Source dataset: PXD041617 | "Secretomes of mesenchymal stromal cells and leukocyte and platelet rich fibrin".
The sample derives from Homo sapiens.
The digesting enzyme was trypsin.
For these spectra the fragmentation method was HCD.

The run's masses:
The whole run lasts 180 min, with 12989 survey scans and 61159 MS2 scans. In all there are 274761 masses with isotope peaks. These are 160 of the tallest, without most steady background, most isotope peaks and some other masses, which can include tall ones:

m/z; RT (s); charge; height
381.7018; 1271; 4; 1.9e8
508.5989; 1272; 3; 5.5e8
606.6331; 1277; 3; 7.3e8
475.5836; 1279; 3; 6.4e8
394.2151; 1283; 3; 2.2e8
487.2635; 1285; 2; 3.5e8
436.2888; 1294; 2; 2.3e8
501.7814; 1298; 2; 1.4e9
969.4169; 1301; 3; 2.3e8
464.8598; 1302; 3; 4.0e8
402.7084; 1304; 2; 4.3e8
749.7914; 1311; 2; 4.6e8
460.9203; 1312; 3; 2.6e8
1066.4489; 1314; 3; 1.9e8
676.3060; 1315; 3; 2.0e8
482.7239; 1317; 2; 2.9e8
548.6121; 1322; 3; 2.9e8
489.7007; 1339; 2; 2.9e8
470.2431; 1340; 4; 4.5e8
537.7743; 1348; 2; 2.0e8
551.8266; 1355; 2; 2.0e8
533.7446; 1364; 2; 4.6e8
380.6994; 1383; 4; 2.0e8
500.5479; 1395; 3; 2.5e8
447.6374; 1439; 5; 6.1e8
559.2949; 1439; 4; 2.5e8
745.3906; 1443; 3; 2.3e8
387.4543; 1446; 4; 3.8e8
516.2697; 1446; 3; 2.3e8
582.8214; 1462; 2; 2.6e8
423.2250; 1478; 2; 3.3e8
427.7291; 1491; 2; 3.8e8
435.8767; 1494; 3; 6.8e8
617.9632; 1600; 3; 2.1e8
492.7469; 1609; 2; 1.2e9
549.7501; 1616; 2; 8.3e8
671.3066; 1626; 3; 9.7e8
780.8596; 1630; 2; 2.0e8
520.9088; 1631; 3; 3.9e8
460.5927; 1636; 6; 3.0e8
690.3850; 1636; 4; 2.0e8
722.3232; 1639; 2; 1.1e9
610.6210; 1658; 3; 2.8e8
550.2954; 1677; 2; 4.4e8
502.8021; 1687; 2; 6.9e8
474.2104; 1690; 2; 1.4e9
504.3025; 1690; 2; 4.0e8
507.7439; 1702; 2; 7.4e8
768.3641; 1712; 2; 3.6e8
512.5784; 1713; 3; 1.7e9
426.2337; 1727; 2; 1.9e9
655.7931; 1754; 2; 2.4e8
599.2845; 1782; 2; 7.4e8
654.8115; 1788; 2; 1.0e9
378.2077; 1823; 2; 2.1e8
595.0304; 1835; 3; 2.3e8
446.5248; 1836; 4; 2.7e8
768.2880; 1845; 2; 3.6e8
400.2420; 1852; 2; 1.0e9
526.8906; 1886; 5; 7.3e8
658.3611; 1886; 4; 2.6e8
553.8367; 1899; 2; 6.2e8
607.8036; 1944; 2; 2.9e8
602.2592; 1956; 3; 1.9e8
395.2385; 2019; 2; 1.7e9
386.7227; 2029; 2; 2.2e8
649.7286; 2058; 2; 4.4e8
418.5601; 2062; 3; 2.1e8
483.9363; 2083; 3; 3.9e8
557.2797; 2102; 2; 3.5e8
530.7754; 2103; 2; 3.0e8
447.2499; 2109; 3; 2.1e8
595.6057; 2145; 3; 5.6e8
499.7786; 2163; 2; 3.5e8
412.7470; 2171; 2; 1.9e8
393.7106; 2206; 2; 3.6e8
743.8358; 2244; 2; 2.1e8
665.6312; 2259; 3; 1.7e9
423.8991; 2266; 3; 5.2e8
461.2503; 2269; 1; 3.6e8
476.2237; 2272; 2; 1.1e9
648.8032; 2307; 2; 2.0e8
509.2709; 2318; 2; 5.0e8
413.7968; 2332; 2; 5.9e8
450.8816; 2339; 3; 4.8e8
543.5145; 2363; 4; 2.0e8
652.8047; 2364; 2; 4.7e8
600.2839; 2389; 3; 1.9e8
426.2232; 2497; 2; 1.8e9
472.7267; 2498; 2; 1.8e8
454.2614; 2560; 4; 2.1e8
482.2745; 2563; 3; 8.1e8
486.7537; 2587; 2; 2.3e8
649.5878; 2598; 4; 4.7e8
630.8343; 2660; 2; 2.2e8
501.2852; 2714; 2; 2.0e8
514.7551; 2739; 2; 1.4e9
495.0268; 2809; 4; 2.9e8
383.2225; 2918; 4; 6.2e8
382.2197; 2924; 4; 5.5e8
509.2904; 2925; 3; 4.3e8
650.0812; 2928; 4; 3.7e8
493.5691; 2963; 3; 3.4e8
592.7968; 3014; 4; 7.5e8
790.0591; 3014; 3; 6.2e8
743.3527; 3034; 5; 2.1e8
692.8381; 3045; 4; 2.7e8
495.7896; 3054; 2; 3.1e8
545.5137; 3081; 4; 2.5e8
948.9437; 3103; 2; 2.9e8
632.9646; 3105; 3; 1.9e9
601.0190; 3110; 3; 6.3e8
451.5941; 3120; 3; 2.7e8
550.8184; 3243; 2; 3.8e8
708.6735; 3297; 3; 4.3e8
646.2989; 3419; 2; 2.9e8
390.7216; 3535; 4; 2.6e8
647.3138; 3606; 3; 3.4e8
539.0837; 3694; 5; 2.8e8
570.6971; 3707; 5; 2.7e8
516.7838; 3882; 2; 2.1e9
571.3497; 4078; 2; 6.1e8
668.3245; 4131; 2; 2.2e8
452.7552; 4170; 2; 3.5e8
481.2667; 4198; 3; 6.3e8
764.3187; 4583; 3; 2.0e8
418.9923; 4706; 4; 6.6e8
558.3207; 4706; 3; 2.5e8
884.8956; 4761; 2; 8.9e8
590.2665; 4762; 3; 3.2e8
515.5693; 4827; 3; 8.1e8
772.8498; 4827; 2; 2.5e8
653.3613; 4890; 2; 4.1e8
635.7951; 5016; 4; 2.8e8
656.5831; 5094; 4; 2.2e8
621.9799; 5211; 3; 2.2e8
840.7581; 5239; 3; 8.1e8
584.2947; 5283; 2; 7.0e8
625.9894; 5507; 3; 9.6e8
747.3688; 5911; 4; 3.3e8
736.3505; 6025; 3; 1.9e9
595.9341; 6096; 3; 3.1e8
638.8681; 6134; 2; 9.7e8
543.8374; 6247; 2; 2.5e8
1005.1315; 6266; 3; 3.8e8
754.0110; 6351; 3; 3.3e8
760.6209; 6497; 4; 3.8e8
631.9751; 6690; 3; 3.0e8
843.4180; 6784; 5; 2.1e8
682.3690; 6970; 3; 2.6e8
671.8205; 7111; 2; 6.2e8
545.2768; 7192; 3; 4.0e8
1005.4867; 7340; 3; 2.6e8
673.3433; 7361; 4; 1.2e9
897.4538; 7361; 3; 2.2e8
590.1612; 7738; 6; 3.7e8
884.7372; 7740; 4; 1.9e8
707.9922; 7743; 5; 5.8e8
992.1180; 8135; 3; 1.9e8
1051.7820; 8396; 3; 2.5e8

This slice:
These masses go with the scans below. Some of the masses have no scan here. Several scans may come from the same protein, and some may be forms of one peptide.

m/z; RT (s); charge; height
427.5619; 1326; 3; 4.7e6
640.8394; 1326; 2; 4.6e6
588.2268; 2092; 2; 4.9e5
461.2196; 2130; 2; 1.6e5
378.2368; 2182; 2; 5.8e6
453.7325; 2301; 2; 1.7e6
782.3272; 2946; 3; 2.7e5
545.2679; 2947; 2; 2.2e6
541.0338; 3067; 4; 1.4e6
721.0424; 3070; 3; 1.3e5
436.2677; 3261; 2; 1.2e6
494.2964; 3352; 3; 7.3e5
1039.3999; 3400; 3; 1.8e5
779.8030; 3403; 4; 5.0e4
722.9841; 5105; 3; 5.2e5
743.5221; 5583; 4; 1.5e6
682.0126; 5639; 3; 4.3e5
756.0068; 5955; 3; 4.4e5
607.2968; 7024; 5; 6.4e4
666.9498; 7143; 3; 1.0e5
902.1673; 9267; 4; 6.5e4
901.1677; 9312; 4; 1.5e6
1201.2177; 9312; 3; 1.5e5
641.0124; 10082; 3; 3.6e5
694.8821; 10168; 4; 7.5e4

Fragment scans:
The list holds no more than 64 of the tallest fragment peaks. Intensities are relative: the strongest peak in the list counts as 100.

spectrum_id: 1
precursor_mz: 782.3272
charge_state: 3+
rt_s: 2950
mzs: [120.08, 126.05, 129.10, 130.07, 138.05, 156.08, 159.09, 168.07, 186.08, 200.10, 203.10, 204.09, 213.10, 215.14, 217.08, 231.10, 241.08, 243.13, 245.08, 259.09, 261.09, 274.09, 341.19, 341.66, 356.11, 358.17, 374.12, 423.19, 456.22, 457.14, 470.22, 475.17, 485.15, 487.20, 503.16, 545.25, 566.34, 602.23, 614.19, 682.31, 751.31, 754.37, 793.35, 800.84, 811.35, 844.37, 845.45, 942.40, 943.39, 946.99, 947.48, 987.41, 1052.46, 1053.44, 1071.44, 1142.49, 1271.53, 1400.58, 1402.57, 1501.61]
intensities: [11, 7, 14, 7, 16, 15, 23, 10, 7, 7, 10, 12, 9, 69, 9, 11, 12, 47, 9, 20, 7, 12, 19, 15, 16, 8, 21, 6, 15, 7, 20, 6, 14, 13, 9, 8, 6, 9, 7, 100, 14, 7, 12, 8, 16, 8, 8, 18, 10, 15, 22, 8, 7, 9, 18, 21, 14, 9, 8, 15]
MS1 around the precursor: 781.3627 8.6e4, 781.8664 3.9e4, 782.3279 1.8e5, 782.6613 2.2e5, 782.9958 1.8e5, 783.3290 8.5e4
Matched peaks:
mz,ion
156.08,y1
203.10,internal TE-CO
213.10,y2
215.14,a2
217.08,internal ED-CO
231.10,internal TE
241.08,internal EE-H2O
243.13,b2
245.08,internal ED
259.09,internal EE
261.09,internal EM
341.19,y3
341.66,y6^2
356.11,internal EED-H2O
374.12,internal EED
456.22,y4
470.22,internal PEDK
487.20,b4
682.31,y6
751.31,y13^2
793.35,y7-H2O
800.84,y14^2
811.35,y7
844.37,b7
942.40,y8
987.41,y17^2
1053.44,y9-H2O
1071.44,y9
1142.49,y10
1271.53,y11
1400.58,y12
1501.61,y13
Candidates, best first:
* LEEDEEVTEEAEMEPEDKGH (0.99)
Source protein: Tubulin beta-1 chain (TUBB1, Q9H4B7)

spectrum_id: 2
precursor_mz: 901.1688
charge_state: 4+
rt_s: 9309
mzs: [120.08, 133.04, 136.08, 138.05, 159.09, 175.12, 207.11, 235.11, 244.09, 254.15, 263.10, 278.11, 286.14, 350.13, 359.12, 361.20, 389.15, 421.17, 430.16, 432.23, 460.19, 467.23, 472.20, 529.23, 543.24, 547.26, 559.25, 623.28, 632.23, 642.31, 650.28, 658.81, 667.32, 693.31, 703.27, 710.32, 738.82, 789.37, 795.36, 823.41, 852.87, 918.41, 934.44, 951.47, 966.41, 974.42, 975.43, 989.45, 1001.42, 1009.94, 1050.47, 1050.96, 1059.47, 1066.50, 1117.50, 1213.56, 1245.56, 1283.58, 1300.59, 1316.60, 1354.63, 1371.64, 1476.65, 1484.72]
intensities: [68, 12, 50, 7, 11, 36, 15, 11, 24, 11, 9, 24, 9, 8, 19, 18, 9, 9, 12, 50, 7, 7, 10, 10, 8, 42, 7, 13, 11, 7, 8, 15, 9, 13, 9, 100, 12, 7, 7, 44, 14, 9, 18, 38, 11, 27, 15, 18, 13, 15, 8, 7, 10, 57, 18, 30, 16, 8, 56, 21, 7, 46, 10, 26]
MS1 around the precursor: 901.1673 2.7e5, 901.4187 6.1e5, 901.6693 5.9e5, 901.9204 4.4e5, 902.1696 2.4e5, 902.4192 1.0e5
Matched peaks:
mz,ion
120.08,imm F
133.04,imm C(cam)
136.08,imm Y
159.09,imm W
175.12,y1
207.11,internal SF-CO
235.11,internal SF
244.09,internal DQ
263.10,internal FD
278.11,b2
286.14,internal DAV
350.13,internal SFD
359.12,internal DQD
361.20,y2
389.15,internal C[Carbamidomethyl]LD
421.17,internal ASFD
430.16,internal DQDA
432.23,y3
460.19,internal AC[Carbamidomethyl]LD
467.23,y7-H2O^2
472.20,internal LDQD
547.26,y4
559.25,b9^2
623.28,b10^2
650.28,b11-NH3^2
658.81,b11^2
710.32,y5
738.82,b12^2
789.37,b6
795.36,b13^2
823.41,y6
852.87,b14^2
918.41,b7
934.44,y7-NH3
951.47,y7
974.42,b16^2
989.45,b8
1001.42,b17-NH3^2
1009.94,b17^2
1050.47,b18-H2O^2
1050.96,b18-NH3^2
1059.47,b18^2
1066.50,y8
1117.50,b9
1213.56,y9
1245.56,b10
1283.58,y10-NH3
1300.59,y10
1316.60,b11
1371.64,y11
1476.65,b12
1484.72,y12
Candidates, best first:
* YNLNFHEAQQAC[Carbamidomethyl]LDQDAVIASFDQLYDAWR (0.99)
Source protein: Hyaluronan and proteoglycan link protein 1 (HAPLN1, P10915)

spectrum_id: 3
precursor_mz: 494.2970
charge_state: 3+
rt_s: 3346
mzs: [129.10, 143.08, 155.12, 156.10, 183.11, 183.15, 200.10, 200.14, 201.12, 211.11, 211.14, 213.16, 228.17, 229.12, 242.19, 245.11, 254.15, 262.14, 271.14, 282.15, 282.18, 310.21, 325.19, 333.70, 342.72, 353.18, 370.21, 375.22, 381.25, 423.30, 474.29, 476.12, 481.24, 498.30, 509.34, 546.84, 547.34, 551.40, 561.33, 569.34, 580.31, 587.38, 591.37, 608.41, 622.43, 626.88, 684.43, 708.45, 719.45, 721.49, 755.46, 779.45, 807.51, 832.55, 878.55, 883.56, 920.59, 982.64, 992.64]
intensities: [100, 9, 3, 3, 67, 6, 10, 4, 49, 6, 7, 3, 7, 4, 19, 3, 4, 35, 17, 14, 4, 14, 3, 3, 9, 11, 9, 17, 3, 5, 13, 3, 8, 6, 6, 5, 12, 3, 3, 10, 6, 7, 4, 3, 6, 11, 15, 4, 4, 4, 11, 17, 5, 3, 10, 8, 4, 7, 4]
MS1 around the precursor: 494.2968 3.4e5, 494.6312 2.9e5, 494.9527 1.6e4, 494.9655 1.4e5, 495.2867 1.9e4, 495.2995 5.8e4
Matched peaks:
mz,ion
143.08,internal AA
183.15,internal PL-CO
200.10,internal AQ
200.14,internal KA
201.12,a2
211.11,b2-H2O
211.14,internal PL
213.16,internal LV
228.17,internal VK
229.12,b2
242.19,internal LK
245.11,y2-NH3
262.14,y2
271.14,internal AAQ
282.15,b3-H2O
282.18,internal APL
310.21,internal PLV
342.72,y6^2
353.18,b4-H2O
370.21,internal VAAQ
375.22,y3
423.30,internal PLVL
474.29,y4
481.24,b5-H2O
546.84,y10-H2O^2
580.31,b6-H2O
587.38,y5
591.37,y11^2
626.88,y12^2
684.43,y6
755.46,y7
883.56,y8
982.64,y9
Candidates, best first:
* EVAAQVKAPLVLKD (0.99)
Source protein: Parkinson disease protein 7 (PARK7, Q99497)

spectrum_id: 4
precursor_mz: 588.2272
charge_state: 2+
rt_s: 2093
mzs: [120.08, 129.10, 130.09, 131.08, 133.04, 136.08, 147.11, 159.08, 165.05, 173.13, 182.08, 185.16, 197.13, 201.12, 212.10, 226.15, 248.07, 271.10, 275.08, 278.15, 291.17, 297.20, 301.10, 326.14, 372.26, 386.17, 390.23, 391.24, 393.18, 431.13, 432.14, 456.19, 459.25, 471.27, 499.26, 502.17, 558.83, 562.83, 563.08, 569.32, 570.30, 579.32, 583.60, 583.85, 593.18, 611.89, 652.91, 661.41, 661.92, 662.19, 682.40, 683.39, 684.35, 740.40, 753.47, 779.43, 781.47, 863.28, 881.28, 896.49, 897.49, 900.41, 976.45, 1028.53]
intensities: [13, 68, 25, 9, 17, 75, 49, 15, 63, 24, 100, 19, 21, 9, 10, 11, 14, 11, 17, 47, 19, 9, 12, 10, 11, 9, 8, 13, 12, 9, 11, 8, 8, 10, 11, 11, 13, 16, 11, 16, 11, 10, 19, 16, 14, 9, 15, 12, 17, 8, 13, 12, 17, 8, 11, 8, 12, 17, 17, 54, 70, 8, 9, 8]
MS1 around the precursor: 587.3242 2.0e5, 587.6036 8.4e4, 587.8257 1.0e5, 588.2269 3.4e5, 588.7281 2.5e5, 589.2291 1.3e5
Matched peaks:
mz,ion
131.08,a2
133.04,imm C(cam)
136.08,imm Y
159.08,b2
182.08,y1
301.10,b3-H2O
593.18,b5
662.19,b6-H2O
863.28,b8-H2O
881.28,b8
Candidates, best first:
* ASC[Carbamidomethyl]NC[Carbamidomethyl]SNSIY (0.75)
Source protein: Cysteine-rich secretory protein 3 (CRISP3, P54108), if the peptide is right

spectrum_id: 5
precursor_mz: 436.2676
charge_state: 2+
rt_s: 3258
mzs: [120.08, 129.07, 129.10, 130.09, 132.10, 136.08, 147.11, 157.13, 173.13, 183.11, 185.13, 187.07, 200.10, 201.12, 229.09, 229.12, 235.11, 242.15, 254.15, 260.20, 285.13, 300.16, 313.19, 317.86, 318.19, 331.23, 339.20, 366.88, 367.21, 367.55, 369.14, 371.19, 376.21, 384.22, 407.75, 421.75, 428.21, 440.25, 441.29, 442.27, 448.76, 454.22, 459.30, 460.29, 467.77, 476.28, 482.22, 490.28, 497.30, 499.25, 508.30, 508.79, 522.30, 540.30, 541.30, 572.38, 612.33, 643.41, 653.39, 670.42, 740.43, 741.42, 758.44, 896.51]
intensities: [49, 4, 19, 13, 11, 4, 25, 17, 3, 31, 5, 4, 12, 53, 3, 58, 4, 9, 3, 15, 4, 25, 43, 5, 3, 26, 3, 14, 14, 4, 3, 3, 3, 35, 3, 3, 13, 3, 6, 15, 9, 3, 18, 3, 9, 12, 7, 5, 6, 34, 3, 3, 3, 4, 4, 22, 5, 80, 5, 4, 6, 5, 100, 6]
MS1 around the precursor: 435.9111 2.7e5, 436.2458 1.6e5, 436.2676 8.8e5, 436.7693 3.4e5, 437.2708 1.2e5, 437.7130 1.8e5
Matched peaks:
mz,ion
129.10,y1-H2O
130.09,y1-NH3
147.11,y1
201.12,a2
229.12,b2
260.20,y2
300.16,b3
313.19,internal AQL
331.23,y3
384.22,internal AQLA
428.21,b4
541.30,b5
572.38,y5
612.33,b6
643.41,y6
Candidates, best first:
* VEAQLALK (0.80)
Source protein: Syntaphilin (SNPH, O15079) (or a close relative), if the peptide is right

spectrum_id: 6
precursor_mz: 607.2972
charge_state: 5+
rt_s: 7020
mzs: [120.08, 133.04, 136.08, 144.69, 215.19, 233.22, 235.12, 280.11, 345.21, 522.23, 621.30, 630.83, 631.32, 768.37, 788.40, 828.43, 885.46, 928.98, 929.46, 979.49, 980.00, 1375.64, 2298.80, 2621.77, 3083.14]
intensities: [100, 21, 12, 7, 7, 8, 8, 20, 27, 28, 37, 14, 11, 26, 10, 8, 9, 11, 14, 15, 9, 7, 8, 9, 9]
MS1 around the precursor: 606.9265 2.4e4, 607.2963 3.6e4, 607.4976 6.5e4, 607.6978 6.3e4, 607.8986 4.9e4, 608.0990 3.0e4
Matched peaks:
mz,ion
120.08,imm F
133.04,imm C(cam)
136.08,imm Y
235.12,internal HP
345.21,y3
522.23,b4
621.30,b5
768.37,b6
828.43,y13^2
885.46,y14^2
928.98,y15^2
979.49,y16^2
Candidates, best first:
* SRYDVFC[Carbamidomethyl]FTSNFNGRFYYLIHPTK (0.90)
Source protein: Hyaluronan and proteoglycan link protein 1 (HAPLN1, P10915)

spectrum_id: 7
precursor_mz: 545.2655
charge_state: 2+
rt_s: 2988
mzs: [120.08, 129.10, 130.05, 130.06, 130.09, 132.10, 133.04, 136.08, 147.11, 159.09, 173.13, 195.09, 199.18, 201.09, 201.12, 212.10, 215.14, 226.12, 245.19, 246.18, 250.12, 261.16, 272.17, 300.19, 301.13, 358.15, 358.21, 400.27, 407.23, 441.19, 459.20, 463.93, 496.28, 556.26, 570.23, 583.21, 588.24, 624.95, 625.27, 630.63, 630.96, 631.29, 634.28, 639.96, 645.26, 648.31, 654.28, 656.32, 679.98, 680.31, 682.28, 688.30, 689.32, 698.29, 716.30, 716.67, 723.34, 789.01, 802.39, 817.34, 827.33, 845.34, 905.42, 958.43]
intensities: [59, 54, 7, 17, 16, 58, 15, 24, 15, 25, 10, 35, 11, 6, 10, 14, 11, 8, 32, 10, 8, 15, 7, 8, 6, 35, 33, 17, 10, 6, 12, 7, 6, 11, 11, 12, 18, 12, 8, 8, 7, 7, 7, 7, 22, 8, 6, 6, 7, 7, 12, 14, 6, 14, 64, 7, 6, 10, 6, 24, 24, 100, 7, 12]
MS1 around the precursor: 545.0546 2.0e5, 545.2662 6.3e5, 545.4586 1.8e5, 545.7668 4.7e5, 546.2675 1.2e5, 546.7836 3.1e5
Matched peaks:
mz,ion
132.10,y1
136.08,imm Y
195.09,b2
201.09,internal AE
245.19,y2
301.13,internal HY
358.15,b3
441.19,b4-H2O
459.20,b4
570.23,b5-H2O
588.24,b5
645.26,b6
688.30,a7
698.29,b7-H2O
716.30,b7
817.34,a8
827.33,b8-H2O
845.34,b8
958.43,b9
Candidates, best first:
* GHYTEGAELI (0.99)
Source protein: Tubulin beta-1 chain (TUBB1, Q9H4B7)

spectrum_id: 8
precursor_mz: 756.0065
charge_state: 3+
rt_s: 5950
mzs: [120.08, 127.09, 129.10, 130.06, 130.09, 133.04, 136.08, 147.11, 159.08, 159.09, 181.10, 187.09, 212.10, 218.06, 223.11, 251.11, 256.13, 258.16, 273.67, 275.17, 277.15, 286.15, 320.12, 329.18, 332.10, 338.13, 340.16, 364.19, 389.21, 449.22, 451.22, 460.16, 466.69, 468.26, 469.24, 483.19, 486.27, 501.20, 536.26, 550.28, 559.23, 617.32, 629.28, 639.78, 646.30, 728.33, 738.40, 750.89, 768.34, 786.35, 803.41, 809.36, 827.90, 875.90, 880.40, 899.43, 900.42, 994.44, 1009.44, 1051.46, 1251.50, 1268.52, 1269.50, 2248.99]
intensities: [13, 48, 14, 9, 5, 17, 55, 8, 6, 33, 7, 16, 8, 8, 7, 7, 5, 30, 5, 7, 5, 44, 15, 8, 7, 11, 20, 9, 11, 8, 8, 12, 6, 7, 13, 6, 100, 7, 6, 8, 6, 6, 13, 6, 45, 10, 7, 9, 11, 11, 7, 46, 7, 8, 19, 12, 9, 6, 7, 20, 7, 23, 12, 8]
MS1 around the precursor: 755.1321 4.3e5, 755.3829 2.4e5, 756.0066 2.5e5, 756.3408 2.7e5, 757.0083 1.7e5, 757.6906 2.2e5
Matched peaks:
mz,ion
129.10,y1-H2O
130.09,y1-NH3
133.04,imm C(cam)
136.08,imm Y
147.11,y1
159.09,imm W
212.10,internal PN
218.06,internal GC[Carbamidomethyl]
258.16,a2
275.17,y2
277.15,internal YL
286.15,b2
320.12,internal YSS-H2O
332.10,internal C[Carbamidomethyl]GN
338.13,internal YSS
340.16,internal PNQ
364.19,internal SYL
389.21,y3
449.22,b3
451.22,internal SSYL
468.26,y4-H2O
469.24,y4-NH3
486.27,y4
501.20,internal YSSY
629.28,y5-NH3
646.30,y5
768.34,b6-H2O
786.35,b6
809.36,y6
880.40,y7
899.43,b7
994.44,y8
1051.46,y9
1251.50,y11-NH3
1268.52,y11
Candidates, best first:
* VWYSSYLVGC[Carbamidomethyl]GNAYC[Carbamidomethyl]PNQK (0.99)
Source protein: Cysteine-rich secretory protein 3 (CRISP3, P54108)

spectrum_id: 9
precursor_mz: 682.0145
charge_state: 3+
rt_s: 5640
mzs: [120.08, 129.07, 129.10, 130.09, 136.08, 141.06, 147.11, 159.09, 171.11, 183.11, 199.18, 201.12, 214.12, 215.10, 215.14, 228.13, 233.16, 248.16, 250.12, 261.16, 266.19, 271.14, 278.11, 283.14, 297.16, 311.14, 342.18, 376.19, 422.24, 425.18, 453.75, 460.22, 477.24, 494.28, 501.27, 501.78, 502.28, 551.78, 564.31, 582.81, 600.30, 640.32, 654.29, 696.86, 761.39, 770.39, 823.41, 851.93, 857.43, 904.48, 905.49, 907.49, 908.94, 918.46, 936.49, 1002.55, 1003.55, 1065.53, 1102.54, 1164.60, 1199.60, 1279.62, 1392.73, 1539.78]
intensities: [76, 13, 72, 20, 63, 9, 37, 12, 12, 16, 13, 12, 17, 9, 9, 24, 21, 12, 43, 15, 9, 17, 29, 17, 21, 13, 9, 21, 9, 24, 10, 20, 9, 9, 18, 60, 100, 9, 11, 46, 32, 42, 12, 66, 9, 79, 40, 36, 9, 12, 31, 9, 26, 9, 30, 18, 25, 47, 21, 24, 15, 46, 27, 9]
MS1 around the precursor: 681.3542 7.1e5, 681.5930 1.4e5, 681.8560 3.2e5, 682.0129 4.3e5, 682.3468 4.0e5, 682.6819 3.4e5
Matched peaks:
mz,ion
120.08,imm F
129.07,b2
129.10,y1-H2O
130.09,y1-NH3
136.08,imm Y
147.11,y1
171.11,internal LG
214.12,internal VN
215.10,internal DV
228.13,b3
233.16,internal FL-CO
248.16,y2
250.12,internal NY-CO
261.16,internal FL
271.14,internal GVN
278.11,internal NY
283.14,internal YF-CO
311.14,internal YF
342.18,b4
376.19,internal FLD
425.18,internal NYF
582.81,y10^2
640.32,y11^2
696.86,y12^2
761.39,y13-H2O^2
770.39,y13^2
823.41,y7
851.93,y14^2
908.94,y15^2
936.49,y8
1065.53,y9
1164.60,y10
1279.62,y11
1392.73,y12
1539.78,y13
Candidates, best first:
* AGVNYFLDVELGRTTC[Carbamidomethyl]TK (0.99)
Source protein: Cystatin-C (CST3, P01034)

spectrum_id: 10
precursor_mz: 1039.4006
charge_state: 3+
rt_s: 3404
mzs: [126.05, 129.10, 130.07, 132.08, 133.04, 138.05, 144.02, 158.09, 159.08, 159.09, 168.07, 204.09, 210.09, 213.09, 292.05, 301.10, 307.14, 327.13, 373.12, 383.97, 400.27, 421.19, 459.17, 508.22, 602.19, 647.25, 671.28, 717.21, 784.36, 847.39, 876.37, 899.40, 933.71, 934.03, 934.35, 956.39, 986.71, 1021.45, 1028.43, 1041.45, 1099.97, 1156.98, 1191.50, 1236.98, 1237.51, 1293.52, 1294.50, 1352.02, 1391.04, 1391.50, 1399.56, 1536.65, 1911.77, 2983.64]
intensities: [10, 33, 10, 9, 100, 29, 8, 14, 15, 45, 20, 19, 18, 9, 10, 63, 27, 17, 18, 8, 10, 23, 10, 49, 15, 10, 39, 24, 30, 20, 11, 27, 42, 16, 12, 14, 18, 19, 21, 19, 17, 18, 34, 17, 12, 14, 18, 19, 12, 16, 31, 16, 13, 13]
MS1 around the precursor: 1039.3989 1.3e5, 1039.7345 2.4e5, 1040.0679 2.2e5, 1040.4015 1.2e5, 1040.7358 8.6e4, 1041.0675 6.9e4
Matched peaks:
mz,ion
129.10,y1-H2O
133.04,imm C(cam)
159.08,b2
301.10,b3-H2O
307.14,y2
373.12,internal C[Carbamidomethyl]PD
421.19,y3
508.22,y4
602.19,internal PDNC[Carbamidomethyl]D
671.28,y5
717.21,internal PDNC[Carbamidomethyl]DD
784.36,y6
876.37,y14^2
899.40,y7
956.39,y15^2
986.71,y24^3
1028.43,y8
1041.45,y17^2
1191.50,y9
1293.52,y21^2
1391.04,y23-NH3^2
1399.56,y23^2
1536.65,y12
1911.77,y15
Candidates, best first:
* ASC[Carbamidomethyl]PDNC[Carbamidomethyl]DDGLC[Carbamidomethyl]TNGC[Carbamidomethyl]KYEDLYSNC[Carbamidomethyl]K (0.99)
Source protein: Cysteine-rich secretory protein 3 (CRISP3, P54108)

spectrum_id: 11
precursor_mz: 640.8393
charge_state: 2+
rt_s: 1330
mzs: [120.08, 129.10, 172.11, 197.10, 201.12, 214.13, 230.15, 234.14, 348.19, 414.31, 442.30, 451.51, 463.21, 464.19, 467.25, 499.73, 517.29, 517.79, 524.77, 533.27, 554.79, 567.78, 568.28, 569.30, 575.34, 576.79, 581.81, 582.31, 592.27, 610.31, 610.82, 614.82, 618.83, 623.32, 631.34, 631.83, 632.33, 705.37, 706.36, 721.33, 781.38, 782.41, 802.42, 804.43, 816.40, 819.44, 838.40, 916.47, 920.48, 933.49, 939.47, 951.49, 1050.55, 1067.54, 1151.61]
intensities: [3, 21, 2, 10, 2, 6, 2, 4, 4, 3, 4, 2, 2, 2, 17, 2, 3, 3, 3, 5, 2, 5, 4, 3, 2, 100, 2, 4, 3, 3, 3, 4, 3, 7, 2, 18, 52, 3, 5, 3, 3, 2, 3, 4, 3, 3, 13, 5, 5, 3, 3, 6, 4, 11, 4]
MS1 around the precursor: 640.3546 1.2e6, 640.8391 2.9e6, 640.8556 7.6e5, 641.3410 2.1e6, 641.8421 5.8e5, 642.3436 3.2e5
Matched peaks:
mz,ion
120.08,imm F
129.10,y1-H2O
197.10,b2-NH3
214.13,b2
234.14,y2
348.19,y3
463.21,y4
467.25,b8^2
567.78,b10^2
575.34,b5
631.83,precursor-H2O^2
632.33,precursor-NH3^2
706.36,y6
802.42,y7-NH3
819.44,y7
916.47,b8-NH3
920.48,y8
933.49,b8
1067.54,y9
Candidates, best first:
* GRFTISRDNSK (0.99)
Source protein: Immunoglobulin heavy variable 3-23 (IGHV3-23, P01764) (or a close relative)

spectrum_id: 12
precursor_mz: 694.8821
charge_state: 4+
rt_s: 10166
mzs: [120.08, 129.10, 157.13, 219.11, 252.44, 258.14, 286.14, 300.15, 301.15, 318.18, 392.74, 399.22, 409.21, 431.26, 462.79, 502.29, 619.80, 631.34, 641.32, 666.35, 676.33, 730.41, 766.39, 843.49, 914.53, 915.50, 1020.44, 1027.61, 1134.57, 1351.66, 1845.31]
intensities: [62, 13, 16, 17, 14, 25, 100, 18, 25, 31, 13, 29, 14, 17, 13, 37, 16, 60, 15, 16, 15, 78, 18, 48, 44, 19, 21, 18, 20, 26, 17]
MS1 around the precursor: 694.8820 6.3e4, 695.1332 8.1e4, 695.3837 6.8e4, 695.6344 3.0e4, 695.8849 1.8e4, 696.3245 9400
Matched peaks:
mz,ion
120.08,imm F
129.10,y1-H2O
219.11,internal FA
258.14,a3
286.14,b3
301.15,y3-NH3
318.18,y3
399.22,b4
431.26,y4
502.29,y5
631.34,y6
730.41,y7
766.39,b15^2
843.49,y8
914.53,y9
1027.61,y10
Candidates, best first:
* DGLILTSRGPGTSFEFALAIVEALNGK (0.90)
Source protein: Parkinson disease protein 7 (PARK7, Q99497)

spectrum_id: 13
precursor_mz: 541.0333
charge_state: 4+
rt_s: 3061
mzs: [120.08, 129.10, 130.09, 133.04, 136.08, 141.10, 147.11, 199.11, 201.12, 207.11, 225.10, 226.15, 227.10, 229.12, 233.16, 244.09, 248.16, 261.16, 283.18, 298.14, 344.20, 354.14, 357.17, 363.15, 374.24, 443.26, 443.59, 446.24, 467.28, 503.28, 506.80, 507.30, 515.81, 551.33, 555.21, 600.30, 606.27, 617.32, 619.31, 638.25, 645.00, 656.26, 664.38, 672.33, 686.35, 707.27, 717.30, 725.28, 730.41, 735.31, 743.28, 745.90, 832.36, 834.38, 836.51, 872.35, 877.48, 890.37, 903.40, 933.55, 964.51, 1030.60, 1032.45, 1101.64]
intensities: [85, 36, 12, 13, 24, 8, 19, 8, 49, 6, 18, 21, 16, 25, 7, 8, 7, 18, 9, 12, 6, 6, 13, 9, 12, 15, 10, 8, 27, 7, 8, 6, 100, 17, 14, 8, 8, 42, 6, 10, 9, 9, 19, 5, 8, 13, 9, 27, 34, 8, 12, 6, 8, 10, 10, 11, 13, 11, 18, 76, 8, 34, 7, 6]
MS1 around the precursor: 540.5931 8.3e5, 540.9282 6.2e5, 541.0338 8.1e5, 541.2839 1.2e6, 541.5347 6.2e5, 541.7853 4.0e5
Matched peaks:
mz,ion
120.08,imm F
129.10,y1-H2O
130.09,y1-NH3
133.04,imm C(cam)
136.08,imm Y
147.11,y1
199.11,internal PE-CO
201.12,a2
226.15,internal PK
227.10,internal PE
229.12,b2
248.16,y2
283.18,internal GPK
298.14,internal PEA
344.20,y9^3
446.24,internal GPKY
467.28,y8^2
506.80,y9-H2O^2
507.30,y9-NH3^2
515.81,y9^2
551.33,y10^2
606.27,b11-NH3^2
645.00,y17^3
664.38,y12^2
686.35,internal PKYPEA
745.90,y13^2
834.38,b7
836.51,y7
933.55,y8
1030.60,y9
1101.64,y10
Candidates, best first:
* VEC[Carbamidomethyl]GPKYPEAPPSVRFVTK (0.99)
Source protein: Ubiquitin-conjugating enzyme E2 variant 2 (UBE2V2, Q15819)

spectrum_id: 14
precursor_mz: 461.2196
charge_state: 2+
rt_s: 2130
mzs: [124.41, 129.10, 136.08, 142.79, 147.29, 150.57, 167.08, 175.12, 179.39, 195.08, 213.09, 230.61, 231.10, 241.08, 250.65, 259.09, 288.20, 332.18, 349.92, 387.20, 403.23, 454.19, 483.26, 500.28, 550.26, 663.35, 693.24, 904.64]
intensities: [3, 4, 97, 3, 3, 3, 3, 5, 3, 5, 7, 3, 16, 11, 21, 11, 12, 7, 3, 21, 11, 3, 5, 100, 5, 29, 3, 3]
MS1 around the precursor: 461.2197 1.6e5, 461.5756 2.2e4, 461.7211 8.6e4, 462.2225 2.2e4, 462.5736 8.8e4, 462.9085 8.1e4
Matched peaks:
mz,ion
136.08,imm Y
213.09,internal PD
231.10,a2
241.08,b2-H2O
250.65,y4^2
259.09,b2
288.20,y2
332.18,y5^2
403.23,y3
483.26,y4-NH3
500.28,y4
663.35,y5
Candidates, best first:
* EEYPDRI (0.95)
Source protein: Tubulin beta-1 chain (TUBB1, Q9H4B7) (or a close relative)

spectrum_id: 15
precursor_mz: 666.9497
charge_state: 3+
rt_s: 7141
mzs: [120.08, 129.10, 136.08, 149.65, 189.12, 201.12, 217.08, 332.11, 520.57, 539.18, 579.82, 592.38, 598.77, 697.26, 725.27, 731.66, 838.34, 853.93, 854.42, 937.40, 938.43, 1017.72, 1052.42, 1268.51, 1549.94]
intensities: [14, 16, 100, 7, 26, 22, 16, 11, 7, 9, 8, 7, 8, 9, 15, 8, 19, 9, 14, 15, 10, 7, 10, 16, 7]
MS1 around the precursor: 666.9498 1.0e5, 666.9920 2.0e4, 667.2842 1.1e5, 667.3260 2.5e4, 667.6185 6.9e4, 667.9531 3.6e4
Matched peaks:
mz,ion
136.08,imm Y
189.12,y2
332.11,internal DTD
539.18,b5
697.26,a6
725.27,b6
838.34,b7
937.40,b8
1268.51,b11
Candidates, best first:
* GNDDHWIVDTDYDTYAV (0.90)
Source protein: Retinol-binding protein 4 (RBP4, P02753)

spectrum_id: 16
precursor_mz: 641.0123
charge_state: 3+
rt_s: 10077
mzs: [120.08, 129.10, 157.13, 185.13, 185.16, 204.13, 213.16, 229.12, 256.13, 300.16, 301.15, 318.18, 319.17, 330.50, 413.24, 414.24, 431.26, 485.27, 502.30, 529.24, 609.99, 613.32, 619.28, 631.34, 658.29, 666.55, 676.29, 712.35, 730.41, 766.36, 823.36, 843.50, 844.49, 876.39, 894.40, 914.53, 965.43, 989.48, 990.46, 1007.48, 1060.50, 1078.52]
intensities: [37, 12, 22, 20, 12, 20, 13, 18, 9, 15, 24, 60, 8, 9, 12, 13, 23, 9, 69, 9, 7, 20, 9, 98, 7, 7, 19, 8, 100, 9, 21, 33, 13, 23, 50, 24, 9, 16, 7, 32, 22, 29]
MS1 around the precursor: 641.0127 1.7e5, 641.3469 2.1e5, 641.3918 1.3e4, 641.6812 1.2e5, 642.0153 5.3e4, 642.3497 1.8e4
Compared with scan 12, the neutral mass is about 855.48 Da lighter. Shared peaks include scan 12's y3, y4, y5, y6, y7, y8 and y9.
Matched peaks:
mz,ion
120.08,imm F
129.10,y1-H2O
157.13,internal AL-CO
185.13,internal AL
185.16,internal IV-CO
204.13,y2
213.16,internal IV
229.12,internal VE
256.13,internal PGT
300.16,internal VEA
301.15,y3-NH3
318.18,y3
413.24,y8-H2O^2
414.24,y4-NH3
431.26,y4
485.27,y5-NH3
502.30,y5
529.24,b6-H2O
613.32,y6-H2O
631.34,y6
658.29,b7-H2O
676.29,b7
730.41,y7
823.36,b8
843.50,y8
876.39,b9-H2O
894.40,b9
914.53,y9
989.48,b10-H2O
1007.48,b10
1060.50,b11-H2O
1078.52,b11
Candidates, best first:
* GPGTSFEFALAIVEALNGK (0.90)
Source protein: Parkinson disease protein 7 (PARK7, Q99497)

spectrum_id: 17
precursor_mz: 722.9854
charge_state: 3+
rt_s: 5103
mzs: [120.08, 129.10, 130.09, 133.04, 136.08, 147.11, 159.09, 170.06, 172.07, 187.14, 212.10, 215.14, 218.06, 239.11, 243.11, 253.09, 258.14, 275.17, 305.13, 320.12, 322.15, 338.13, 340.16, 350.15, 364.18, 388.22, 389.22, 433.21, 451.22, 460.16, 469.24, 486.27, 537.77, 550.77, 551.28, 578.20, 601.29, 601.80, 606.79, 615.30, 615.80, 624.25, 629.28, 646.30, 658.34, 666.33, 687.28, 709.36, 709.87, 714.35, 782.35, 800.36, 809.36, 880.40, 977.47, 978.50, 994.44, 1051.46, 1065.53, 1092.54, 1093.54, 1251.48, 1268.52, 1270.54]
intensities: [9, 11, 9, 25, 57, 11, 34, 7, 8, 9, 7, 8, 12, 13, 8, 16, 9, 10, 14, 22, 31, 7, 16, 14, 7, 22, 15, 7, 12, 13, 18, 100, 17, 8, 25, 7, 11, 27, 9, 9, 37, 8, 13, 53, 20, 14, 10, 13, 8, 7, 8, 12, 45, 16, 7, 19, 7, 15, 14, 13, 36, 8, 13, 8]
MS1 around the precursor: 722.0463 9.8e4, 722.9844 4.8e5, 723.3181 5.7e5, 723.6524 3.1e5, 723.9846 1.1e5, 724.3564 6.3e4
Compared with scan 8, this peptide measures about 99.06 Da lighter. Recurring here: that scan's y3, y4, y5, y6, y7, y8, y9 and y11. Shifted by that mass: scan 8's b3 to 350.15 (b2 here), b6 to 687.28 (b5 here), b7 to 800.36 (b6 here).
Matched peaks:
mz,ion
129.10,y1-H2O
130.09,y1-NH3
133.04,imm C(cam)
136.08,imm Y
147.11,y1
159.09,imm W
172.07,internal GN
212.10,internal PN
218.06,internal GC[Carbamidomethyl]
243.11,internal NQ
258.14,y2-NH3
275.17,y2
320.12,internal YSS-H2O
322.15,a2
338.13,internal YSS
340.16,internal PNQ
350.15,b2
364.18,internal SYL
389.22,y3
451.22,internal SSYL
469.24,y4-NH3
486.27,y4
629.28,y5-NH3
646.30,y5
687.28,b5
782.35,b6-H2O
800.36,b6
809.36,y6
880.40,y7
994.44,y8
1051.46,y9
1251.48,y11-NH3
1268.52,y11
1270.54,b11-NH3
Candidates, best first:
* WYSSYLVGC[Carbamidomethyl]GNAYC[Carbamidomethyl]PNQK (0.99)
Source protein: Cysteine-rich secretory protein 3 (CRISP3, P54108)

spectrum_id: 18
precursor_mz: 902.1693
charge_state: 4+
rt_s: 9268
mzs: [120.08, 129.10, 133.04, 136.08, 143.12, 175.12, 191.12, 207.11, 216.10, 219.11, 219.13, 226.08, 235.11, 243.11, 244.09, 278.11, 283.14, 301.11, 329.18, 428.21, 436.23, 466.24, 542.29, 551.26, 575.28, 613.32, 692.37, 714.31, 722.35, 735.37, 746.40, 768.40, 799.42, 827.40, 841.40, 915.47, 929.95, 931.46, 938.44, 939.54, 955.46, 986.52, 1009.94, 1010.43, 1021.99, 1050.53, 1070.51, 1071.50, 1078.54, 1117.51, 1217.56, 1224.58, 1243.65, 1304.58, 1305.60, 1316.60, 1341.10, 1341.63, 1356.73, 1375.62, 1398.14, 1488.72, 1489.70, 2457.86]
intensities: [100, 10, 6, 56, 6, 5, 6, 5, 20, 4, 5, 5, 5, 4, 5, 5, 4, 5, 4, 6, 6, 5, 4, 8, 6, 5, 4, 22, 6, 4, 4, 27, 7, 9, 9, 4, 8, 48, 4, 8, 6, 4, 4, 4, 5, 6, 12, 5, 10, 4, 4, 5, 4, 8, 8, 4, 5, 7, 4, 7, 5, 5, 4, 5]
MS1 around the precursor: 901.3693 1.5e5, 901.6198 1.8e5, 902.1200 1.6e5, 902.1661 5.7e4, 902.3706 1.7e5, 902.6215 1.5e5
Matched peaks:
mz,ion
120.08,imm F
133.04,imm C(cam)
136.08,imm Y
175.12,y1
207.11,internal SF-CO
235.11,internal SF
278.11,b2
436.23,y3
551.26,y4
714.31,y5
827.40,y6
938.44,y7-NH3
955.46,y7
1009.94,b17^2
1117.51,b9
1217.56,y9
1304.58,y10
1316.60,b11
1375.62,y11
1488.72,y12
Candidates, best first:
* YNLNFHEAQQAC[Carbamidomethyl]LDQDAVIASFDQLYDAW[Trp->Kynurenin]R (0.40)
Source protein: Hyaluronan and proteoglycan link protein 1 (HAPLN1, P10915), if the peptide is right

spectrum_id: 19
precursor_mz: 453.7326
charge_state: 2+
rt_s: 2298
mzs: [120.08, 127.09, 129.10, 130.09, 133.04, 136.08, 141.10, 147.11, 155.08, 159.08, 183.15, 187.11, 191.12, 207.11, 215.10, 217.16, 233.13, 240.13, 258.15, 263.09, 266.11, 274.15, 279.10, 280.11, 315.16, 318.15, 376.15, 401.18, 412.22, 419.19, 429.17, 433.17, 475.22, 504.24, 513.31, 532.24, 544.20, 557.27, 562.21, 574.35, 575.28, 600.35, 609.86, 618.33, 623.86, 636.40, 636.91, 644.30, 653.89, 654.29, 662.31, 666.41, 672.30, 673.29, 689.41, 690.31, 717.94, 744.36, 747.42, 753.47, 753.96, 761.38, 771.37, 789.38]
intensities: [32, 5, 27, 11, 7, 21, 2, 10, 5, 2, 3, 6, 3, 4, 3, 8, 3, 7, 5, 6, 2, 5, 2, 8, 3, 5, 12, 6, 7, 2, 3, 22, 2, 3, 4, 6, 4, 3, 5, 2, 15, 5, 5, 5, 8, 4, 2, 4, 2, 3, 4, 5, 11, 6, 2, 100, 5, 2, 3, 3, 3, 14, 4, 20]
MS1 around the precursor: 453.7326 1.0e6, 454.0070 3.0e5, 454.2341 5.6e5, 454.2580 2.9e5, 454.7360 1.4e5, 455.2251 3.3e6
Matched peaks:
mz,ion
127.09,internal GP-CO
136.08,imm Y
155.08,internal GP
187.11,internal DV-CO
215.10,internal DV
217.16,y2
240.13,b2-H2O
258.15,b2
279.10,internal YD
315.16,b3
318.15,internal GPY
376.15,internal PYD
412.22,b4
433.17,internal GPYD
475.22,internal PYDV
557.27,b5-H2O
575.28,b5
672.30,b6-H2O
690.31,b6
761.38,a7
771.37,b7-H2O
789.38,b7
Candidates, best first:
* KEGPYDVV (0.99)
Source protein: Parkinson disease protein 7 (PARK7, Q99497)

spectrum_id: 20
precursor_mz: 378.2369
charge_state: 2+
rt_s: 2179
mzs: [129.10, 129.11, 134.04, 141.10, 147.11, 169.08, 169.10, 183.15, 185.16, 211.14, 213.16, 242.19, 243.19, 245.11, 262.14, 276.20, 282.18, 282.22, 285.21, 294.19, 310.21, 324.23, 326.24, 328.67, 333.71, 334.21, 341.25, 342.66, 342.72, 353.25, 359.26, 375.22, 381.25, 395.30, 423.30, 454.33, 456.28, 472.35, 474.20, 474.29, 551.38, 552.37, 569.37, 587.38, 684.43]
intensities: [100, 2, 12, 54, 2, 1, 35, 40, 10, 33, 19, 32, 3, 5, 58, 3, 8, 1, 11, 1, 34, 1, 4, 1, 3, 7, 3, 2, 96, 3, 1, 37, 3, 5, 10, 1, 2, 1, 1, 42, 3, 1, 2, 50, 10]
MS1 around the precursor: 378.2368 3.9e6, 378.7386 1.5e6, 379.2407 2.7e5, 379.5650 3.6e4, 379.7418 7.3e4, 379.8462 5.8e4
Against scan 3, the neutral mass is about 725.41 Da lighter. Shared peaks include scan 3's y2, y3, y4, y5, y6 and y6^2.
Matched peaks:
mz,ion
134.04,y1
141.10,a2
169.10,b2
183.15,internal PL-CO
185.16,internal LV-CO
211.14,internal PL
213.16,internal LV
242.19,internal LK
245.11,y2-NH3
262.14,y2
282.18,b3
294.19,y5^2
310.21,internal PLV
326.24,internal LVL
333.71,y6-H2O^2
334.21,y6-NH3^2
341.25,internal VLK
342.72,y6^2
353.25,a4
375.22,y3
381.25,b4
423.30,internal PLVL
456.28,y4-H2O
474.29,y4
587.38,y5
684.43,y6
Candidates, best first:
* APLVLKD (0.99)
Source protein: Parkinson disease protein 7 (PARK7, Q99497)

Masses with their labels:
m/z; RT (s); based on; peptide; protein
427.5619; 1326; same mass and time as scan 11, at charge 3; GRFTISRDNSK; IGHV3-23 (or a close relative)
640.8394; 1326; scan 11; GRFTISRDNSK; IGHV3-23 (or a close relative)
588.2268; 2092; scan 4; ASC[Carbamidomethyl]NC[Carbamidomethyl]SNSIY (uncertain); CRISP3, if the peptide is right
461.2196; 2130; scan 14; EEYPDRI; TUBB1 (or a close relative)
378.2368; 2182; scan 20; APLVLKD; PARK7
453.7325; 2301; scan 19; KEGPYDVV; PARK7
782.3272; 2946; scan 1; LEEDEEVTEEAEMEPEDKGH; TUBB1
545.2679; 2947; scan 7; GHYTEGAELI; TUBB1
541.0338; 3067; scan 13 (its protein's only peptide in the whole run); VEC[Carbamidomethyl]GPKYPEAPPSVRFVTK; UBE2V2 (rests on one peptide)
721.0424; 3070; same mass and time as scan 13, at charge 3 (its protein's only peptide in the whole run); VEC[Carbamidomethyl]GPKYPEAPPSVRFVTK; UBE2V2 (rests on one peptide)
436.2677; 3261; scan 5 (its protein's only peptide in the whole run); VEAQLALK (uncertain); SNPH (or a close relative), if the peptide is right (rests on one peptide)
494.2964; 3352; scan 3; EVAAQVKAPLVLKD; PARK7
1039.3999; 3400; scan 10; ASC[Carbamidomethyl]PDNC[Carbamidomethyl]DDGLC[Carbamidomethyl]TNGC[Carbamidomethyl]KYEDLYSNC[Carbamidomethyl]K; CRISP3
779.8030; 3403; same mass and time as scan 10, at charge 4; ASC[Carbamidomethyl]PDNC[Carbamidomethyl]DDGLC[Carbamidomethyl]TNGC[Carbamidomethyl]KYEDLYSNC[Carbamidomethyl]K; CRISP3
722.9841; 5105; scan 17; WYSSYLVGC[Carbamidomethyl]GNAYC[Carbamidomethyl]PNQK; CRISP3
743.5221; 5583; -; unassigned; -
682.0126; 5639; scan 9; AGVNYFLDVELGRTTC[Carbamidomethyl]TK; CST3
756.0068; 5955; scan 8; VWYSSYLVGC[Carbamidomethyl]GNAYC[Carbamidomethyl]PNQK; CRISP3
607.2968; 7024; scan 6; SRYDVFC[Carbamidomethyl]FTSNFNGRFYYLIHPTK; HAPLN1
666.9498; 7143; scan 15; GNDDHWIVDTDYDTYAV; RBP4
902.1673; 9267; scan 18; YNLNFHEAQQAC[Carbamidomethyl]LDQDAVIASFDQLYDAW[Trp->Kynurenin]R (only a guess); HAPLN1, if the peptide is right
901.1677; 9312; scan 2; YNLNFHEAQQAC[Carbamidomethyl]LDQDAVIASFDQLYDAWR; HAPLN1
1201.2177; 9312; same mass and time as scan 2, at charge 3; YNLNFHEAQQAC[Carbamidomethyl]LDQDAVIASFDQLYDAWR; HAPLN1
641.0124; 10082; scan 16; GPGTSFEFALAIVEALNGK; PARK7
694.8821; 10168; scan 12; DGLILTSRGPGTSFEFALAIVEALNGK; PARK7

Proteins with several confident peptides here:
- Scans 1, 7 and 14: 3 peptides of Tubulin beta-1 chain (TUBB1, Q9H4B7). These scans cover residues 104-113, 157-163 and 432-451 of its 451 residues. 1 of the peptides could also come from a close relative.
- Scans 2 and 6: 2 peptides of Hyaluronan and proteoglycan link protein 1 (HAPLN1, P10915). These scans cover residues 170-199 and 246-269 of its 354 residues. Scan 18 may belong here too.
- Scans 3, 12, 16, 19 and 20: 5 peptides of Parkinson disease protein 7 (PARK7, Q99497). These scans cover residues 63-70 and 149-189 of its 189 residues.
- Scans 8, 10 and 17: 3 peptides of Cysteine-rich secretory protein 3 (CRISP3, P54108). These scans cover residues 143-161 and 192-217 of its 245 residues. Scan 4 may belong here too.